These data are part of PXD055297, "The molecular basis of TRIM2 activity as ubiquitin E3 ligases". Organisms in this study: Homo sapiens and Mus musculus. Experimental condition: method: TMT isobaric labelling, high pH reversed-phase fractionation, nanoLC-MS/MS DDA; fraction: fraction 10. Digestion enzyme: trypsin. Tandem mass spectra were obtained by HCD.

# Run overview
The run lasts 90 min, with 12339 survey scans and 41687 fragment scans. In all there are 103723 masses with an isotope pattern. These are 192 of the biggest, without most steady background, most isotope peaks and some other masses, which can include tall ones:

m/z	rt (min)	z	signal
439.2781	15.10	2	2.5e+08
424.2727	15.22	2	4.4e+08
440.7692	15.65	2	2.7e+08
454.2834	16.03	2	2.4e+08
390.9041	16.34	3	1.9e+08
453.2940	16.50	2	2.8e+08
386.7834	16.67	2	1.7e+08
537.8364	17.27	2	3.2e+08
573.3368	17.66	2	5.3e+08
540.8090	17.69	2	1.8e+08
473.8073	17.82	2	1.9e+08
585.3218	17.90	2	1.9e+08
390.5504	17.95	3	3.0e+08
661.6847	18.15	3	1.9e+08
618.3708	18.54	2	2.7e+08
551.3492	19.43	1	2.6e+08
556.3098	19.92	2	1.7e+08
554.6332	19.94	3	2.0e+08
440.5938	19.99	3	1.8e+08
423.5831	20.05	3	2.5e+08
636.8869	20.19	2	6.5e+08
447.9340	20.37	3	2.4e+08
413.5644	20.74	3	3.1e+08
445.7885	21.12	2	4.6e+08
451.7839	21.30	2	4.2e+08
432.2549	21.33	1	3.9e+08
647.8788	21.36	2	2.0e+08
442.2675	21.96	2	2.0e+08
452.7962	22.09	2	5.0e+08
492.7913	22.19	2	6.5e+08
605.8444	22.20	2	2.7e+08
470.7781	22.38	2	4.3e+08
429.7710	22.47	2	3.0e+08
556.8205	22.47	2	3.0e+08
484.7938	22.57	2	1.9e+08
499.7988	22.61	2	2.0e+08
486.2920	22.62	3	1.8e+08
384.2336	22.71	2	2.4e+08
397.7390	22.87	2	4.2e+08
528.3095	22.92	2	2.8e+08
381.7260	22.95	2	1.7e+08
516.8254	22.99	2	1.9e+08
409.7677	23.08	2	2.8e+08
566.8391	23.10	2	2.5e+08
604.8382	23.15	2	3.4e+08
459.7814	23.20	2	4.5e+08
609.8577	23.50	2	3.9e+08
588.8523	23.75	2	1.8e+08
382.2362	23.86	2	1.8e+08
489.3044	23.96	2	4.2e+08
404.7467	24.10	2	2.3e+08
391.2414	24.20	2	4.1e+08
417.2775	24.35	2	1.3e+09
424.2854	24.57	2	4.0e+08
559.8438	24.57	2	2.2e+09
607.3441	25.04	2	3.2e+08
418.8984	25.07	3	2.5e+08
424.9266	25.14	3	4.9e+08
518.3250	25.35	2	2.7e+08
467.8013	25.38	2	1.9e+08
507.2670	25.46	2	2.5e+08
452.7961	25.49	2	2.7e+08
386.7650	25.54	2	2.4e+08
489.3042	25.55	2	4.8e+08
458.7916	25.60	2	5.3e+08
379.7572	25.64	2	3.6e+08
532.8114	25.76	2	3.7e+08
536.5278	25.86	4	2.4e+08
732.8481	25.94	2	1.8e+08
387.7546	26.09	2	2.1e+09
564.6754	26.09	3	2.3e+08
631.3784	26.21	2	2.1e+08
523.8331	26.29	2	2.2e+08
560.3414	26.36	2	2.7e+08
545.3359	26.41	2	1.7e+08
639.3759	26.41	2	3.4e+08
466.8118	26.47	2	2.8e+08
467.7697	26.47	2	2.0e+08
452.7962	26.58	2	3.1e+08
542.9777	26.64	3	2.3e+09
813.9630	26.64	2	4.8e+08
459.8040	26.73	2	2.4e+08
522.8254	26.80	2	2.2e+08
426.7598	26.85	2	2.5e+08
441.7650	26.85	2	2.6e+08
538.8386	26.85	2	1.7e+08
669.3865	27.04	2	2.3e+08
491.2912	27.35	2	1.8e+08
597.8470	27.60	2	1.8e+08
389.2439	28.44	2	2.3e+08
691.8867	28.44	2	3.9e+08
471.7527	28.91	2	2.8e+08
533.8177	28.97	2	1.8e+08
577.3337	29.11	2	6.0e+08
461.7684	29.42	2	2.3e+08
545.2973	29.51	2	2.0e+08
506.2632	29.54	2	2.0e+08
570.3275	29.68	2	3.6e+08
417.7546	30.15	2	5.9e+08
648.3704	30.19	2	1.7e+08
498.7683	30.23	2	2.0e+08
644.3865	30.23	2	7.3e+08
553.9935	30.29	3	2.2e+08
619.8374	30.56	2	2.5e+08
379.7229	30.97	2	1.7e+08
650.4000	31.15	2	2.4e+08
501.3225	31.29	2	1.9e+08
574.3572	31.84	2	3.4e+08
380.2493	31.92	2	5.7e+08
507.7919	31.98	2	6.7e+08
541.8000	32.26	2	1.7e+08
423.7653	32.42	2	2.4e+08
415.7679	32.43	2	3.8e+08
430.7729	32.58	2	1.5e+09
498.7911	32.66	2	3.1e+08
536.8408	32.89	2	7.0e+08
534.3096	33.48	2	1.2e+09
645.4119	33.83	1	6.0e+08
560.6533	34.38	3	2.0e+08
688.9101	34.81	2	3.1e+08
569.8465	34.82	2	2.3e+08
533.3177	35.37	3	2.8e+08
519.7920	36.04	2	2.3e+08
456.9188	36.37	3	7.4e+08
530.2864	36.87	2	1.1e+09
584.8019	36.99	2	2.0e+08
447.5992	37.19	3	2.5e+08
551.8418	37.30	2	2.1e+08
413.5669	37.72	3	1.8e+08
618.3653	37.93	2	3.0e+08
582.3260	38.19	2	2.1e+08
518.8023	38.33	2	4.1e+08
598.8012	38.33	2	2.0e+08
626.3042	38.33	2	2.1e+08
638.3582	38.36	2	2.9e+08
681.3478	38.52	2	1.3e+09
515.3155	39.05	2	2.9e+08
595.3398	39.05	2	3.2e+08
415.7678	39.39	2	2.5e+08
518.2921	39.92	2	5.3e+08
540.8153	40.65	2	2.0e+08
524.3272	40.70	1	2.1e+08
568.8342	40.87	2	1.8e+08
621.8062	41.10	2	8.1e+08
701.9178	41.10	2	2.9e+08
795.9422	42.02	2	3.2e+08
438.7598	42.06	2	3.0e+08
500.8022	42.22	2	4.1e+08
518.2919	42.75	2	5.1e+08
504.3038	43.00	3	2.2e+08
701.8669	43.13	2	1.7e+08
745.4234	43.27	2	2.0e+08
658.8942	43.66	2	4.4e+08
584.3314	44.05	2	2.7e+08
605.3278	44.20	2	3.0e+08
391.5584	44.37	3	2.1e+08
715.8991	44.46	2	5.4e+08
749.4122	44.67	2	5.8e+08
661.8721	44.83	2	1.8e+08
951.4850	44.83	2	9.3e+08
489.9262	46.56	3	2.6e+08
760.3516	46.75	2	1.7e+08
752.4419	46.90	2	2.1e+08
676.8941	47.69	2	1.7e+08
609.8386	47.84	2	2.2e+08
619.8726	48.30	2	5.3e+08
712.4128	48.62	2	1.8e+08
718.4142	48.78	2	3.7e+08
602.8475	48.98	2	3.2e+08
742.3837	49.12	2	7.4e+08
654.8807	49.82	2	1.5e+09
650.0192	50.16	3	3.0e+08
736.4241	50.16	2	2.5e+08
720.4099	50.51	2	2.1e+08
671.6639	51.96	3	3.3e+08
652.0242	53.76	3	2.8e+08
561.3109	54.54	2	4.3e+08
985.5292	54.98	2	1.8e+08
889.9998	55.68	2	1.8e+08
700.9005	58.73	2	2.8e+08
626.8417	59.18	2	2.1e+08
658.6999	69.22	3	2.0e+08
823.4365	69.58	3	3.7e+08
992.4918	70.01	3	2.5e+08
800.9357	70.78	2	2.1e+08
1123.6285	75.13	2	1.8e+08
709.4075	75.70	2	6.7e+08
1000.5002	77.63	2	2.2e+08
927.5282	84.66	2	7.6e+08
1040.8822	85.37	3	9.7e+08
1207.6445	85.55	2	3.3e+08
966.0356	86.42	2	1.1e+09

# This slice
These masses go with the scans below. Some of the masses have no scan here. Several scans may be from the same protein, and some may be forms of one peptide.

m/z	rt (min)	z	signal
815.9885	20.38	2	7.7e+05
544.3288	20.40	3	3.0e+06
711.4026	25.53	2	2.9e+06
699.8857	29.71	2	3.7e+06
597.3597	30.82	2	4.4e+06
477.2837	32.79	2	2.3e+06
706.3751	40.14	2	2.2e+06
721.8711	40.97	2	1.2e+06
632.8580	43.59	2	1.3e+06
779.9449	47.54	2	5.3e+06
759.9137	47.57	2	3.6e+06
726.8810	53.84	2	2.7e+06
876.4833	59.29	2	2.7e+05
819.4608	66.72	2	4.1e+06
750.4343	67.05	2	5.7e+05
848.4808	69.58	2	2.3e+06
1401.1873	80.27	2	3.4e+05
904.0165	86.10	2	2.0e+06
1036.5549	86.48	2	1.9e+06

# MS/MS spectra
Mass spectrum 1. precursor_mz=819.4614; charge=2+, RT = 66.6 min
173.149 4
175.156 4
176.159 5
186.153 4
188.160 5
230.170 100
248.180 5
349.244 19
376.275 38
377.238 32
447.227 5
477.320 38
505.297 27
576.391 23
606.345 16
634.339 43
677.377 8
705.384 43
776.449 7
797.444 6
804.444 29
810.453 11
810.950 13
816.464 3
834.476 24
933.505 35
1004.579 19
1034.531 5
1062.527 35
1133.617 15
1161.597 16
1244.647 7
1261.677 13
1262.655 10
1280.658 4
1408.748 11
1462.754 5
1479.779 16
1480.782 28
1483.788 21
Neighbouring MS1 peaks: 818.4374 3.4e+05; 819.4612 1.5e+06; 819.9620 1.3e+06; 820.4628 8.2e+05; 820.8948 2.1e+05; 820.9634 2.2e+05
Assignment: (tmt)-FQEAVEEVTK(tmt)
Confidence: 99%
From: Endoplasmic reticulum mannosyl-oligosaccharide 1,2-alpha-mannosidase (Man1b1, A2AJ15)
Fragment matches: 230.170 [intact tag], 634.339 [b3], 376.275 [y1], 477.320 [y2], 1062.527 [b7], 377.238 [b1], 804.444 [b5], 505.297 [b2], 834.476 [y5], 576.391 [y3], 349.244 [a1], 1004.579 [y7], 606.345 [a3], 1161.597 [b8], 1133.617 [y8], 1261.677 [y9], 810.950 [precursor-NH3^2], 810.453 [precursor-H2O^2], 1262.655 [b9], 776.449 [a5], 1034.531 [a7], 816.464 [y5-H2O]

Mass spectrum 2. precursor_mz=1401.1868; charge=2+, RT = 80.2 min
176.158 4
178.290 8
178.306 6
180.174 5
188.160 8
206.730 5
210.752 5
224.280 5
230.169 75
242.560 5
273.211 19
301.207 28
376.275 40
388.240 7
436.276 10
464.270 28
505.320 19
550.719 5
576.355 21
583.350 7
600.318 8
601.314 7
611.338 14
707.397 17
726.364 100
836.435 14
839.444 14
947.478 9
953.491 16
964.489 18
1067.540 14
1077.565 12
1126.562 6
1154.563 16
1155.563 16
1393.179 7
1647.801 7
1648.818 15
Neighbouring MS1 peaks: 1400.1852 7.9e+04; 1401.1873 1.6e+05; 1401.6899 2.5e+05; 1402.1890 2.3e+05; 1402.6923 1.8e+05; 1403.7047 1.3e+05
Assignment: (tmt)-AYFDINNSPSEEQIQEMAEK(tmt)
Confidence: 99%
From: Zinc finger homeobox protein 4 (Zfhx4, Q9JJN2)
Fragment matches: 726.364 [b4], 230.169 [intact tag], 376.275 [y1], 464.270 [b2], 301.207 [b1], 576.355 [y3], 273.211 [a1], 505.320 [y2], 964.489 [y6], 707.397 [y4], 1155.563 [b8+i], 953.491 [b6], 1154.563 [b8], 611.338 [b3], 836.435 [y5], 1067.540 [b7], 839.444 [b5], 1077.565 [y7], 436.276 [a2], 947.478 [y6-NH3], 1647.801 [y12], 583.350 [a3]

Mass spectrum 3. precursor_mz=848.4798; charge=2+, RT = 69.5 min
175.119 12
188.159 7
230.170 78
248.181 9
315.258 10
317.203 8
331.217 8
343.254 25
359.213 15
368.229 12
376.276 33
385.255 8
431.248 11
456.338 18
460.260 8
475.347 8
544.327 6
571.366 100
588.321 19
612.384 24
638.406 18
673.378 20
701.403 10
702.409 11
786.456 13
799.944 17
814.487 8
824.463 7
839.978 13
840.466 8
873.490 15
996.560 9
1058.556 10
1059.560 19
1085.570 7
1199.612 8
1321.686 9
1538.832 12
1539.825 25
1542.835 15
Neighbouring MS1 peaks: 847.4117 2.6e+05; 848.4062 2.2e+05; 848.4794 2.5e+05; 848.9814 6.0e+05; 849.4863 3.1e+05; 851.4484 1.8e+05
Assignment: (tmt)-ETQLLEDYVK(tmt)
Confidence: 99%
From: Endoplasmic reticulum mannosyl-oligosaccharide 1,2-alpha-mannosidase (Man1b1, A2AJ15)
Fragment matches: 230.170 [intact tag], 376.276 [y1], 588.321 [b3], 638.406 [y3], 359.213 [b1], 701.403 [b4], 1058.556 [b7], 814.487 [b5], 331.217 [a1], 475.347 [y2], 460.260 [b2]
Probably co-isolated: (tmt)-SNLELSPDNLPLR (2+, m/z 848.97): 175.119 [y1], 385.255 [y3], 431.248 [b2], 544.327 [b3], 612.384 [y5], 786.456 [b5], 824.463 [y7], 873.490 [b6], 1085.570 [b8], 1199.612 [b9]

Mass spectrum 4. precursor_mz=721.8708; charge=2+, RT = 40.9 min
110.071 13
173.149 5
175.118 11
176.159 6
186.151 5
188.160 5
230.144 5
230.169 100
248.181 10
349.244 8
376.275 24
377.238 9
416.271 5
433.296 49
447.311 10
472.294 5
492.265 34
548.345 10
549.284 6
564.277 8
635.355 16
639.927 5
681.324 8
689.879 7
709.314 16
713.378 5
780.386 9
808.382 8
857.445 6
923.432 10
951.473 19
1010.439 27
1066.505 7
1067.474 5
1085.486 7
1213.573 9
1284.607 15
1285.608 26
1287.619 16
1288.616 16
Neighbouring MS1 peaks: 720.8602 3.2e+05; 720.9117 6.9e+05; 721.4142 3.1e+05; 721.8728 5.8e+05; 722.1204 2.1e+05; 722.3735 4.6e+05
Assignment: (tmt)-FDGC(cam)VSDGK(tmt)
Confidence: 99%
From: Zinc finger homeobox protein 4 (Zfhx4, Q9JJN2)
Fragment matches: 230.169 [intact tag], 433.296 [y2], 492.265 [b2], 1010.439 [b7], 376.275 [y1], 951.473 [y7], 635.355 [y4], 709.314 [b4], 377.238 [b1], 780.386 [a5], 808.382 [b5], 681.324 [a4], 349.244 [a1], 1066.505 [y8], 549.284 [b3], 1067.474 [b8], 416.271 [y2-NH3]

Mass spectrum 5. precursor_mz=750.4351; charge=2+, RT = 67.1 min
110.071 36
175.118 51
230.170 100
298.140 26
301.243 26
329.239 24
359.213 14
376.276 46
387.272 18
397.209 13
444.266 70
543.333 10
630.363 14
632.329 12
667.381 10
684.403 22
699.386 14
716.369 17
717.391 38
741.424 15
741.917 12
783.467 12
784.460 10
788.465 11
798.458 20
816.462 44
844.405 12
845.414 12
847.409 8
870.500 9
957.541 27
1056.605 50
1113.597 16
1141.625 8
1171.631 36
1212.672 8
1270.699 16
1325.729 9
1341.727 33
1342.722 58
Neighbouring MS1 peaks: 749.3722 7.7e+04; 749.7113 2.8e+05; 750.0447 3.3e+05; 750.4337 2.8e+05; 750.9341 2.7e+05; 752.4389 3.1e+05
Assignment: (tmt)-VDVSSVPAEVLR
Confidence: 99%
From: TBC1 domain family member 22A (Tbc1d22a, Q8R5A6)
Fragment matches: 230.170 [intact tag], 444.266 [b2], 175.118 [y1], 1056.605 [y10], 816.462 [b6], 717.391 [b5], 1171.631 [y11], 957.541 [y9], 301.243 [a1], 298.140 [PAE internal], 329.239 [b1], 684.403 [y6], 798.458 [b6-H2O], 387.272 [y3], 1113.597 [b9], 741.424 [precursor-H2O^2], 699.386 [b5-H2O], 630.363 [b4], 397.209 [VPAE internal], 783.467 [y7], 741.917 [precursor-NH3^2], 788.465 [a6], 667.381 [y6-NH3], 543.333 [b3], 870.500 [y8], 1325.729 [b11], 1212.672 [b10]

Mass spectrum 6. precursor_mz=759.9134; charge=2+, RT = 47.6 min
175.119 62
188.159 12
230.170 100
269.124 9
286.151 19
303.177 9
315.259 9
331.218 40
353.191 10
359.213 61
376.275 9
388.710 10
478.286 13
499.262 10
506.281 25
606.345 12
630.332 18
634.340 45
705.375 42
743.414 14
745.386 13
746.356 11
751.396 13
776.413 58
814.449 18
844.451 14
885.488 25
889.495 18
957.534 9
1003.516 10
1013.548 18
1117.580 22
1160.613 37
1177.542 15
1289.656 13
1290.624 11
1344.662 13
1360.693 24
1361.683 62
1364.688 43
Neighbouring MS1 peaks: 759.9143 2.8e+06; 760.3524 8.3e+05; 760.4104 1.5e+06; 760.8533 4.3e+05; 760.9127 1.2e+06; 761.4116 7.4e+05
Assignment: (tmt)-EFQAALGGNVQR
Confidence: 99%
From: Exostosin-like 3 (Extl3, Q9WVL6)
Fragment matches: 230.170 [intact tag], 175.119 [y1], 359.213 [b1], 776.413 [b5], 634.340 [b3], 705.375 [b4], 331.218 [a1], 1160.613 [y11], 885.488 [y9], 506.281 [b2], 1117.580 [b9], 286.151 [y2-NH3], 1013.548 [y10], 630.332 [y6], 814.449 [y8], 889.495 [b6], 743.414 [y7], 478.286 [a2], 751.396 [precursor-NH3^2], 606.345 [a3], 499.262 [y4-NH3], 303.177 [y2]
Probably co-isolated: (tmt)-IC(cam)NQVLVC(cam)ER (2+, m/z 760.40): 745.386 [b4], 844.451 [b5], 957.534 [b6], 1177.542 [y9]

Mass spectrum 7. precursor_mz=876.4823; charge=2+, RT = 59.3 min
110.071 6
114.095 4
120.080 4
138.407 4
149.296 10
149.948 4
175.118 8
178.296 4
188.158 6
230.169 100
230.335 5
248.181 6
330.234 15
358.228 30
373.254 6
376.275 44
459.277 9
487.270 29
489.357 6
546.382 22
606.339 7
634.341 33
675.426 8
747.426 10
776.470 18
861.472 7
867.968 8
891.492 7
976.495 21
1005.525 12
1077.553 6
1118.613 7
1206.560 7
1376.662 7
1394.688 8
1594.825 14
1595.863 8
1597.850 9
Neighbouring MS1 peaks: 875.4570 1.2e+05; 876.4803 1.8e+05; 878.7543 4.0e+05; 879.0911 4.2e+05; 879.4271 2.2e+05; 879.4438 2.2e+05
Assignment: (tmt)-QEFINDTEGLK(tmt)
Confidence: 99%
From: Zinc finger homeobox protein 4 (Zfhx4, Q9JJN2)
Fragment matches: 230.169 [intact tag], 376.275 [y1], 634.341 [b3], 358.228 [b1], 487.270 [b2], 546.382 [y3], 976.495 [b6], 776.470 [y5], 330.234 [a1], 1005.525 [y7], 747.426 [b4], 459.277 [a2], 867.968 [precursor-NH3^2], 675.426 [y4], 861.472 [b5], 1376.662 [b10], 606.339 [a3], 891.492 [y6], 1118.613 [y8], 1206.560 [b8], 489.357 [y2], 1077.553 [b7], 120.080 [imm. F]

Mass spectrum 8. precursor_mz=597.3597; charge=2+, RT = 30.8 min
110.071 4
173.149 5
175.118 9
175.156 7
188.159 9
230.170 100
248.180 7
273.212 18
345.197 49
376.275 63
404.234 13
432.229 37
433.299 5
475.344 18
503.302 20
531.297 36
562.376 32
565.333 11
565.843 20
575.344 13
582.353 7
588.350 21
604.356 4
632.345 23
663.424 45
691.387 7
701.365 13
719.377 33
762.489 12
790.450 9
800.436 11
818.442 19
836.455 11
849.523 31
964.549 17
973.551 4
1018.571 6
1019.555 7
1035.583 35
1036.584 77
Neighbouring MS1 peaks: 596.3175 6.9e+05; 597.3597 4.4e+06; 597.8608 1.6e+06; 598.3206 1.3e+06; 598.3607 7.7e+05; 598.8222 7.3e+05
Assignment: (tmt)-DSVTSVK(tmt)
Confidence: 99%
From: ADP-ribosylation factor-like protein 6 (Arl6, O88848)
Fragment matches: 230.170 [intact tag], 376.275 [y1], 345.197 [b1], 663.424 [y4], 432.229 [b2], 531.297 [b3], 719.377 [b5], 562.376 [y3], 849.523 [y6], 632.345 [b4], 588.350 [precursor-H2O^2], 503.302 [a3], 818.442 [b6], 475.344 [y2], 701.365 [b5-H2O], 404.234 [a2], 762.489 [y5], 800.436 [b6-H2O], 790.450 [a6]

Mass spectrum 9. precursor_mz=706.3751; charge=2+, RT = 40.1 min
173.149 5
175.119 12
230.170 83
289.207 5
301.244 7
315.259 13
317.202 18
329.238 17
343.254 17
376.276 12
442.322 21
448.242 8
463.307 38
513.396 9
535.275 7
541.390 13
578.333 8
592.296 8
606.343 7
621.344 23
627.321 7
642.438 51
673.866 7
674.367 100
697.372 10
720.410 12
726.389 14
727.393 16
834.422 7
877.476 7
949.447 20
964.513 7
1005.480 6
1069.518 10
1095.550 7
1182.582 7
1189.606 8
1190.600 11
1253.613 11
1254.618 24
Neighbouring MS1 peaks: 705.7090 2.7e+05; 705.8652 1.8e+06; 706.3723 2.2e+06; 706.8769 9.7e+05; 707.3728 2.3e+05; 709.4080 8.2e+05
Assignment: (tmt)-SMSGLEDSK(tmt)
Confidence: 90%
From: Zinc finger homeobox protein 4 (Zfhx4, Q9JJN2)
Fragment matches: 230.170 [intact tag], 463.307 [y2], 949.447 [b7], 317.202 [b1], 376.276 [y1], 697.372 [precursor-H2O^2], 592.296 [b4], 578.333 [y3], 448.242 [b2], 877.476 [y6], 964.513 [y7], 834.422 [b6], 1095.550 [y8], 535.275 [b3], 289.207 [a1]

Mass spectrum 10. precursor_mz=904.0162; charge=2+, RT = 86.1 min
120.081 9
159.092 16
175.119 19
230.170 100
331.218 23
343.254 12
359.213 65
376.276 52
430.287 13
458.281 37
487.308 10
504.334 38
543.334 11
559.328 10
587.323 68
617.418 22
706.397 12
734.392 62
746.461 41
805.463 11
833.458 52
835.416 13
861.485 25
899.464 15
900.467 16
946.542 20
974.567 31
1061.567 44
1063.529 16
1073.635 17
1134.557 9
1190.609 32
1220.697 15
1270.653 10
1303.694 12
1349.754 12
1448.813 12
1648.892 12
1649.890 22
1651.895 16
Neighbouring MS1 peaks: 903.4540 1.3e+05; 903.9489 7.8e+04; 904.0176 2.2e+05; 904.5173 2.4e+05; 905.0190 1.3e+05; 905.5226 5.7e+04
Assignment: (tmt)-EVEFVLDEIQK(tmt)
Confidence: 99%
From: Attractin-like protein 1 (Atrnl1, Q6A051)
Fragment matches: 230.170 [intact tag], 587.323 [b3], 359.213 [b1], 734.392 [b4], 376.276 [y1], 833.458 [b5], 1061.567 [b7], 746.461 [y4], 504.334 [y2], 458.281 [b2], 1190.609 [b8], 974.567 [y6], 861.485 [y5], 331.218 [a1], 617.418 [y3], 946.542 [b6], 1073.635 [y7], 1220.697 [y8], 430.287 [a2], 706.397 [a4], 1303.694 [b9], 1349.754 [y9], 1448.813 [y10], 805.463 [a5], 559.328 [a3], 487.308 [y2-NH3], 120.081 [imm. F]

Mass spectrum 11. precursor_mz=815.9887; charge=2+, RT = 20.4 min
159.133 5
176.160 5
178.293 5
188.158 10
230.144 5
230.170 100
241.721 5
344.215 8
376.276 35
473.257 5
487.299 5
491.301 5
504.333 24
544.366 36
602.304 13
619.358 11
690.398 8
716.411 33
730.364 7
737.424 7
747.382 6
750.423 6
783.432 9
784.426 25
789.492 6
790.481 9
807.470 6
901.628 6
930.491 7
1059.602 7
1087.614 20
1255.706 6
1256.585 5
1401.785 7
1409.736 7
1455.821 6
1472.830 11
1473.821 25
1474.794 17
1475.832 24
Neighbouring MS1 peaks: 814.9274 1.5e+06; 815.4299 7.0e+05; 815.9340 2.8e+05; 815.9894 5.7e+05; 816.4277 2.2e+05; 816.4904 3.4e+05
Assignment: (tmt)-NEEQK(tmt)PAK(tmt)
Confidence: 99%
From: Zinc finger homeobox protein 4 (Zfhx4, Q9JJN2)
Fragment matches: 230.170 [intact tag], 544.366 [y3], 376.276 [y1], 1087.614 [b5], 602.304 [b3], 619.358 [b7-H2O^2], 344.215 [b1], 730.364 [b4], 901.628 [y4], 1255.706 [b7], 807.470 [precursor-NH3^2], 473.257 [b2]

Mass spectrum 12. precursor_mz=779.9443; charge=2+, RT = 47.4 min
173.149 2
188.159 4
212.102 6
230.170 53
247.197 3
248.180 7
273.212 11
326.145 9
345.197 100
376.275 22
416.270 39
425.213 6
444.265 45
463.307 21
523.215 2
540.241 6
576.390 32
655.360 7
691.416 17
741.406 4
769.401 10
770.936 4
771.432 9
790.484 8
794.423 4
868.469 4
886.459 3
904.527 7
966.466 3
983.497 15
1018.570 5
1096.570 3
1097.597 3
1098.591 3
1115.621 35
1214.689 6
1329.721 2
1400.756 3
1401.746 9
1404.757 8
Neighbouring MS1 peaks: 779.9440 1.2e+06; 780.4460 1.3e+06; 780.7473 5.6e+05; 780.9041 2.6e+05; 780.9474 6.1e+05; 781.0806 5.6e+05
Assignment: (tmt)-DVPNNVDLSK(tmt)
Confidence: 99%
From: Zinc finger homeobox protein 4 (Zfhx4, Q9JJN2) (or a close relative)
Fragment matches: 345.197 [b1], 230.170 [intact tag], 444.265 [b2], 416.270 [a2], 1115.621 [y8], 576.390 [y3], 376.275 [y1], 463.307 [y2], 691.416 [y4], 983.497 [b7], 769.401 [b5], 771.432 [precursor-NH3^2], 326.145 [PNN internal], 790.484 [y5], 904.527 [y6], 655.360 [b4], 540.241 [PNNVD internal], 1214.689 [y9], 212.102 [PN internal], 425.213 [VPNN internal], 1018.570 [y7], 868.469 [b6], 770.936 [precursor-H2O^2], 741.406 [a5], 1098.591 [y8-NH3], 1096.570 [b8], 966.466 [b7-NH3]

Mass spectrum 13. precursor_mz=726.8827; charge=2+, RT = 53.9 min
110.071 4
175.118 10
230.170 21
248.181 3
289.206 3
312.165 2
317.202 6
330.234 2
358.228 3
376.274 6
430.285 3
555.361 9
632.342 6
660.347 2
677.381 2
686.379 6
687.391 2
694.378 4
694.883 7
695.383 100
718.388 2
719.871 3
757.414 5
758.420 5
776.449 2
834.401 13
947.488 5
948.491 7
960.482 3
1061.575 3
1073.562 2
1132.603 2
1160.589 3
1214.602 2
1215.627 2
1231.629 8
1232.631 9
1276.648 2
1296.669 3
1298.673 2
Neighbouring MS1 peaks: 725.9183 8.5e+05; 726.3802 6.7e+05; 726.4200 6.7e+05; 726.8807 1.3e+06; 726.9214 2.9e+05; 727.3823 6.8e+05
Assignment: (tmt)-SLSDSDLLAM(ox)R
Confidence: 99%
From: Exostosin-like 3 (Extl3, Q9WVL6)
Fragment matches: 230.170 [intact tag], 834.401 [b6], 175.118 [y1], 555.361 [y5-CH4SO], 694.883 [precursor-CH4SO^2], 632.342 [b4], 317.202 [b1], 947.488 [b7], 757.414 [y7-CH4SO], 430.285 [b2], 289.206 [a1]

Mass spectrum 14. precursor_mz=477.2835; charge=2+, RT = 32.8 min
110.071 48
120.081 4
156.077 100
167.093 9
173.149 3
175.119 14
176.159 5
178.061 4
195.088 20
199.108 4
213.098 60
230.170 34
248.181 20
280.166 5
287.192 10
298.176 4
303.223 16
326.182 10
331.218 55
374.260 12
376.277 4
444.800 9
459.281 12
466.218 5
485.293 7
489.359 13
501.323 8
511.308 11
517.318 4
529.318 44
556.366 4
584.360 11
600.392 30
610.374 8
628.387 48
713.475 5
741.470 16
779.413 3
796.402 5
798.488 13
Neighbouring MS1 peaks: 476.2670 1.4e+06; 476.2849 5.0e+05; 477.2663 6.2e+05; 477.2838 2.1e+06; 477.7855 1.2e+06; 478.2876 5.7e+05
Assignment: (tmt)-TPTVLGH
Confidence: 95%
From: Attractin-like protein 1 (Atrnl1, Q6A051)
Fragment matches: 156.077 [y1], 213.098 [y2], 331.218 [b1], 628.387 [b4], 110.071 [imm. H], 529.318 [b3], 230.170 [intact tag], 600.392 [a4], 195.088 [y2-H2O], 741.470 [b5], 303.223 [a1], 798.488 [b6], 511.308 [b3-H2O], 326.182 [y3], 501.323 [a3], 610.374 [b4-H2O], 280.166 [PTV-H2O internal], 713.475 [a5], 298.176 [PTV internal], 199.108 [PT internal]

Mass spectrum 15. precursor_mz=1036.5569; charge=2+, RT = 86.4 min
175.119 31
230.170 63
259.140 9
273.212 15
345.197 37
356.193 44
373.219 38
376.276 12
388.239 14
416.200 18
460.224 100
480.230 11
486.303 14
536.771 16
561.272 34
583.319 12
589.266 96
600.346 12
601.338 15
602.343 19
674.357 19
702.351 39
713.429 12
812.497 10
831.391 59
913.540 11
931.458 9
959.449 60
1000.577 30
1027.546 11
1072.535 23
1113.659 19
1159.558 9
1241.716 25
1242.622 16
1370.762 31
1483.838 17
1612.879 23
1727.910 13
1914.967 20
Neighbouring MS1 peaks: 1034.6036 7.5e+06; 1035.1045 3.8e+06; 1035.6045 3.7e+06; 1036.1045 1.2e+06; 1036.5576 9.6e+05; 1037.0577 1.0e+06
Assignment: (tmt)-DDEIEQLSTVLNLPTR
Confidence: 99%
From: Zinc finger homeobox protein 4 (Zfhx4, Q9JJN2)
Fragment matches: 460.224 [b2], 589.266 [b3], 230.170 [intact tag], 959.449 [b6], 831.391 [b5], 356.193 [y3-NH3], 702.351 [b4], 373.219 [y3], 345.197 [b1], 561.272 [a3], 175.119 [y1], 1370.762 [y12], 1000.577 [y9], 1241.716 [y11], 1072.535 [b7], 1612.879 [y14], 1113.659 [y10], 674.357 [a4], 1483.838 [y13], 486.303 [y4], 1727.910 [y15], 583.319 [y5-NH3], 713.429 [y6], 600.346 [y5], 913.540 [y8], 1027.546 [precursor-H2O^2], 812.497 [y7], 1159.558 [b8], 931.458 [a6], 259.140 [y2-NH3]

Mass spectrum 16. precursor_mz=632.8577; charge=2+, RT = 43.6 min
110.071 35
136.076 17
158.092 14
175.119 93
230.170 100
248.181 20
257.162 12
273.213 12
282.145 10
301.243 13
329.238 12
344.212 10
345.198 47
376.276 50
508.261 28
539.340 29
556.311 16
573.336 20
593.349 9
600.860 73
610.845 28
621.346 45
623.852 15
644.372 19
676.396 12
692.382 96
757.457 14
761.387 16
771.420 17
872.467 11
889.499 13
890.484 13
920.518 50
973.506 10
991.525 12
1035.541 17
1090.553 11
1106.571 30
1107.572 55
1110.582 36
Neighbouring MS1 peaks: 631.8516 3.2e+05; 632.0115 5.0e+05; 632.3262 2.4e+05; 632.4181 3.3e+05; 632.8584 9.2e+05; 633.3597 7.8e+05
Assignment: (tmt)-DYLAPTTVR
Confidence: 99%
From: Zinc finger homeobox protein 4 (Zfhx4, Q9JJN2)
Fragment matches: 230.170 [intact tag], 692.382 [b4], 175.119 [y1], 920.518 [y8], 345.198 [b1], 621.346 [b3], 508.261 [b2], 573.336 [y5], 644.372 [y6], 136.076 [imm. Y], 771.420 [b5-H2O], 556.311 [y5-NH3], 623.852 [precursor-H2O^2], 757.457 [y7], 158.092 [y1-NH3], 890.484 [b6], 991.525 [b7], 257.162 [y2-NH3], 872.467 [b6-H2O], 593.349 [a3]

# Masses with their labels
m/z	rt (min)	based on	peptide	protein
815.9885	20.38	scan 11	(tmt)-NEEQK(tmt)PAK(tmt)	Zfhx4
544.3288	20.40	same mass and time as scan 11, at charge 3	(tmt)-NEEQK(tmt)PAK(tmt)	Zfhx4
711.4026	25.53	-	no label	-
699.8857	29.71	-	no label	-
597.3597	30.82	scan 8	(tmt)-DSVTSVK(tmt)	Arl6
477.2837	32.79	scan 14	(tmt)-TPTVLGH	Atrnl1
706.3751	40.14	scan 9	(tmt)-SMSGLEDSK(tmt)	Zfhx4
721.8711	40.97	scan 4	(tmt)-FDGC(cam)VSDGK(tmt)	Zfhx4
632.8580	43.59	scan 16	(tmt)-DYLAPTTVR	Zfhx4
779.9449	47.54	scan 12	(tmt)-DVPNNVDLSK(tmt)	Zfhx4 (or a close relative)
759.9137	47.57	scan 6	(tmt)-EFQAALGGNVQR	Extl3
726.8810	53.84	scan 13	(tmt)-SLSDSDLLAM(ox)R	Extl3
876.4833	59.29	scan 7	(tmt)-QEFINDTEGLK(tmt)	Zfhx4
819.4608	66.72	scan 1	(tmt)-FQEAVEEVTK(tmt)	Man1b1
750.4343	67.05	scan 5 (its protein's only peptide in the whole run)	(tmt)-VDVSSVPAEVLR	Tbc1d22a (rests on one peptide)
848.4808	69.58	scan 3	(tmt)-ETQLLEDYVK(tmt)	Man1b1
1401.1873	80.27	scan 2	(tmt)-AYFDINNSPSEEQIQEMAEK(tmt)	Zfhx4
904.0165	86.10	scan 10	(tmt)-EVEFVLDEIQK(tmt)	Atrnl1
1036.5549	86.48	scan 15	(tmt)-DDEIEQLSTVLNLPTR	Zfhx4

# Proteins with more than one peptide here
- Scans 1 and 3: 2 peptides of Endoplasmic reticulum mannosyl-oligosaccharide 1,2-alpha-mannosidase (Man1b1, A2AJ15). These scans cover residues 376-385 and 439-448 of its 658 residues.
- Scans 2, 4, 7, 9, 11, 12, 15 and 16: 8 peptides of Zinc finger homeobox protein 4 (Zfhx4, Q9JJN2). These scans cover residues 254-272, 1301-1309, 1316-1323, 1840-1850, 2086-2105, 2193-2208 and 2984-2992 of its 3550 residues. 1 of the peptides could also come from a close relative.
- Scans 6 and 13: 2 peptides of Exostosin-like 3 (Extl3, Q9WVL6). These scans cover residues 498-508 and 648-659 of its 918 residues.
- Scans 10 and 14: 2 peptides of Attractin-like protein 1 (Atrnl1, Q6A051). These scans cover residues 398-404 and 790-800 of its 1378 residues.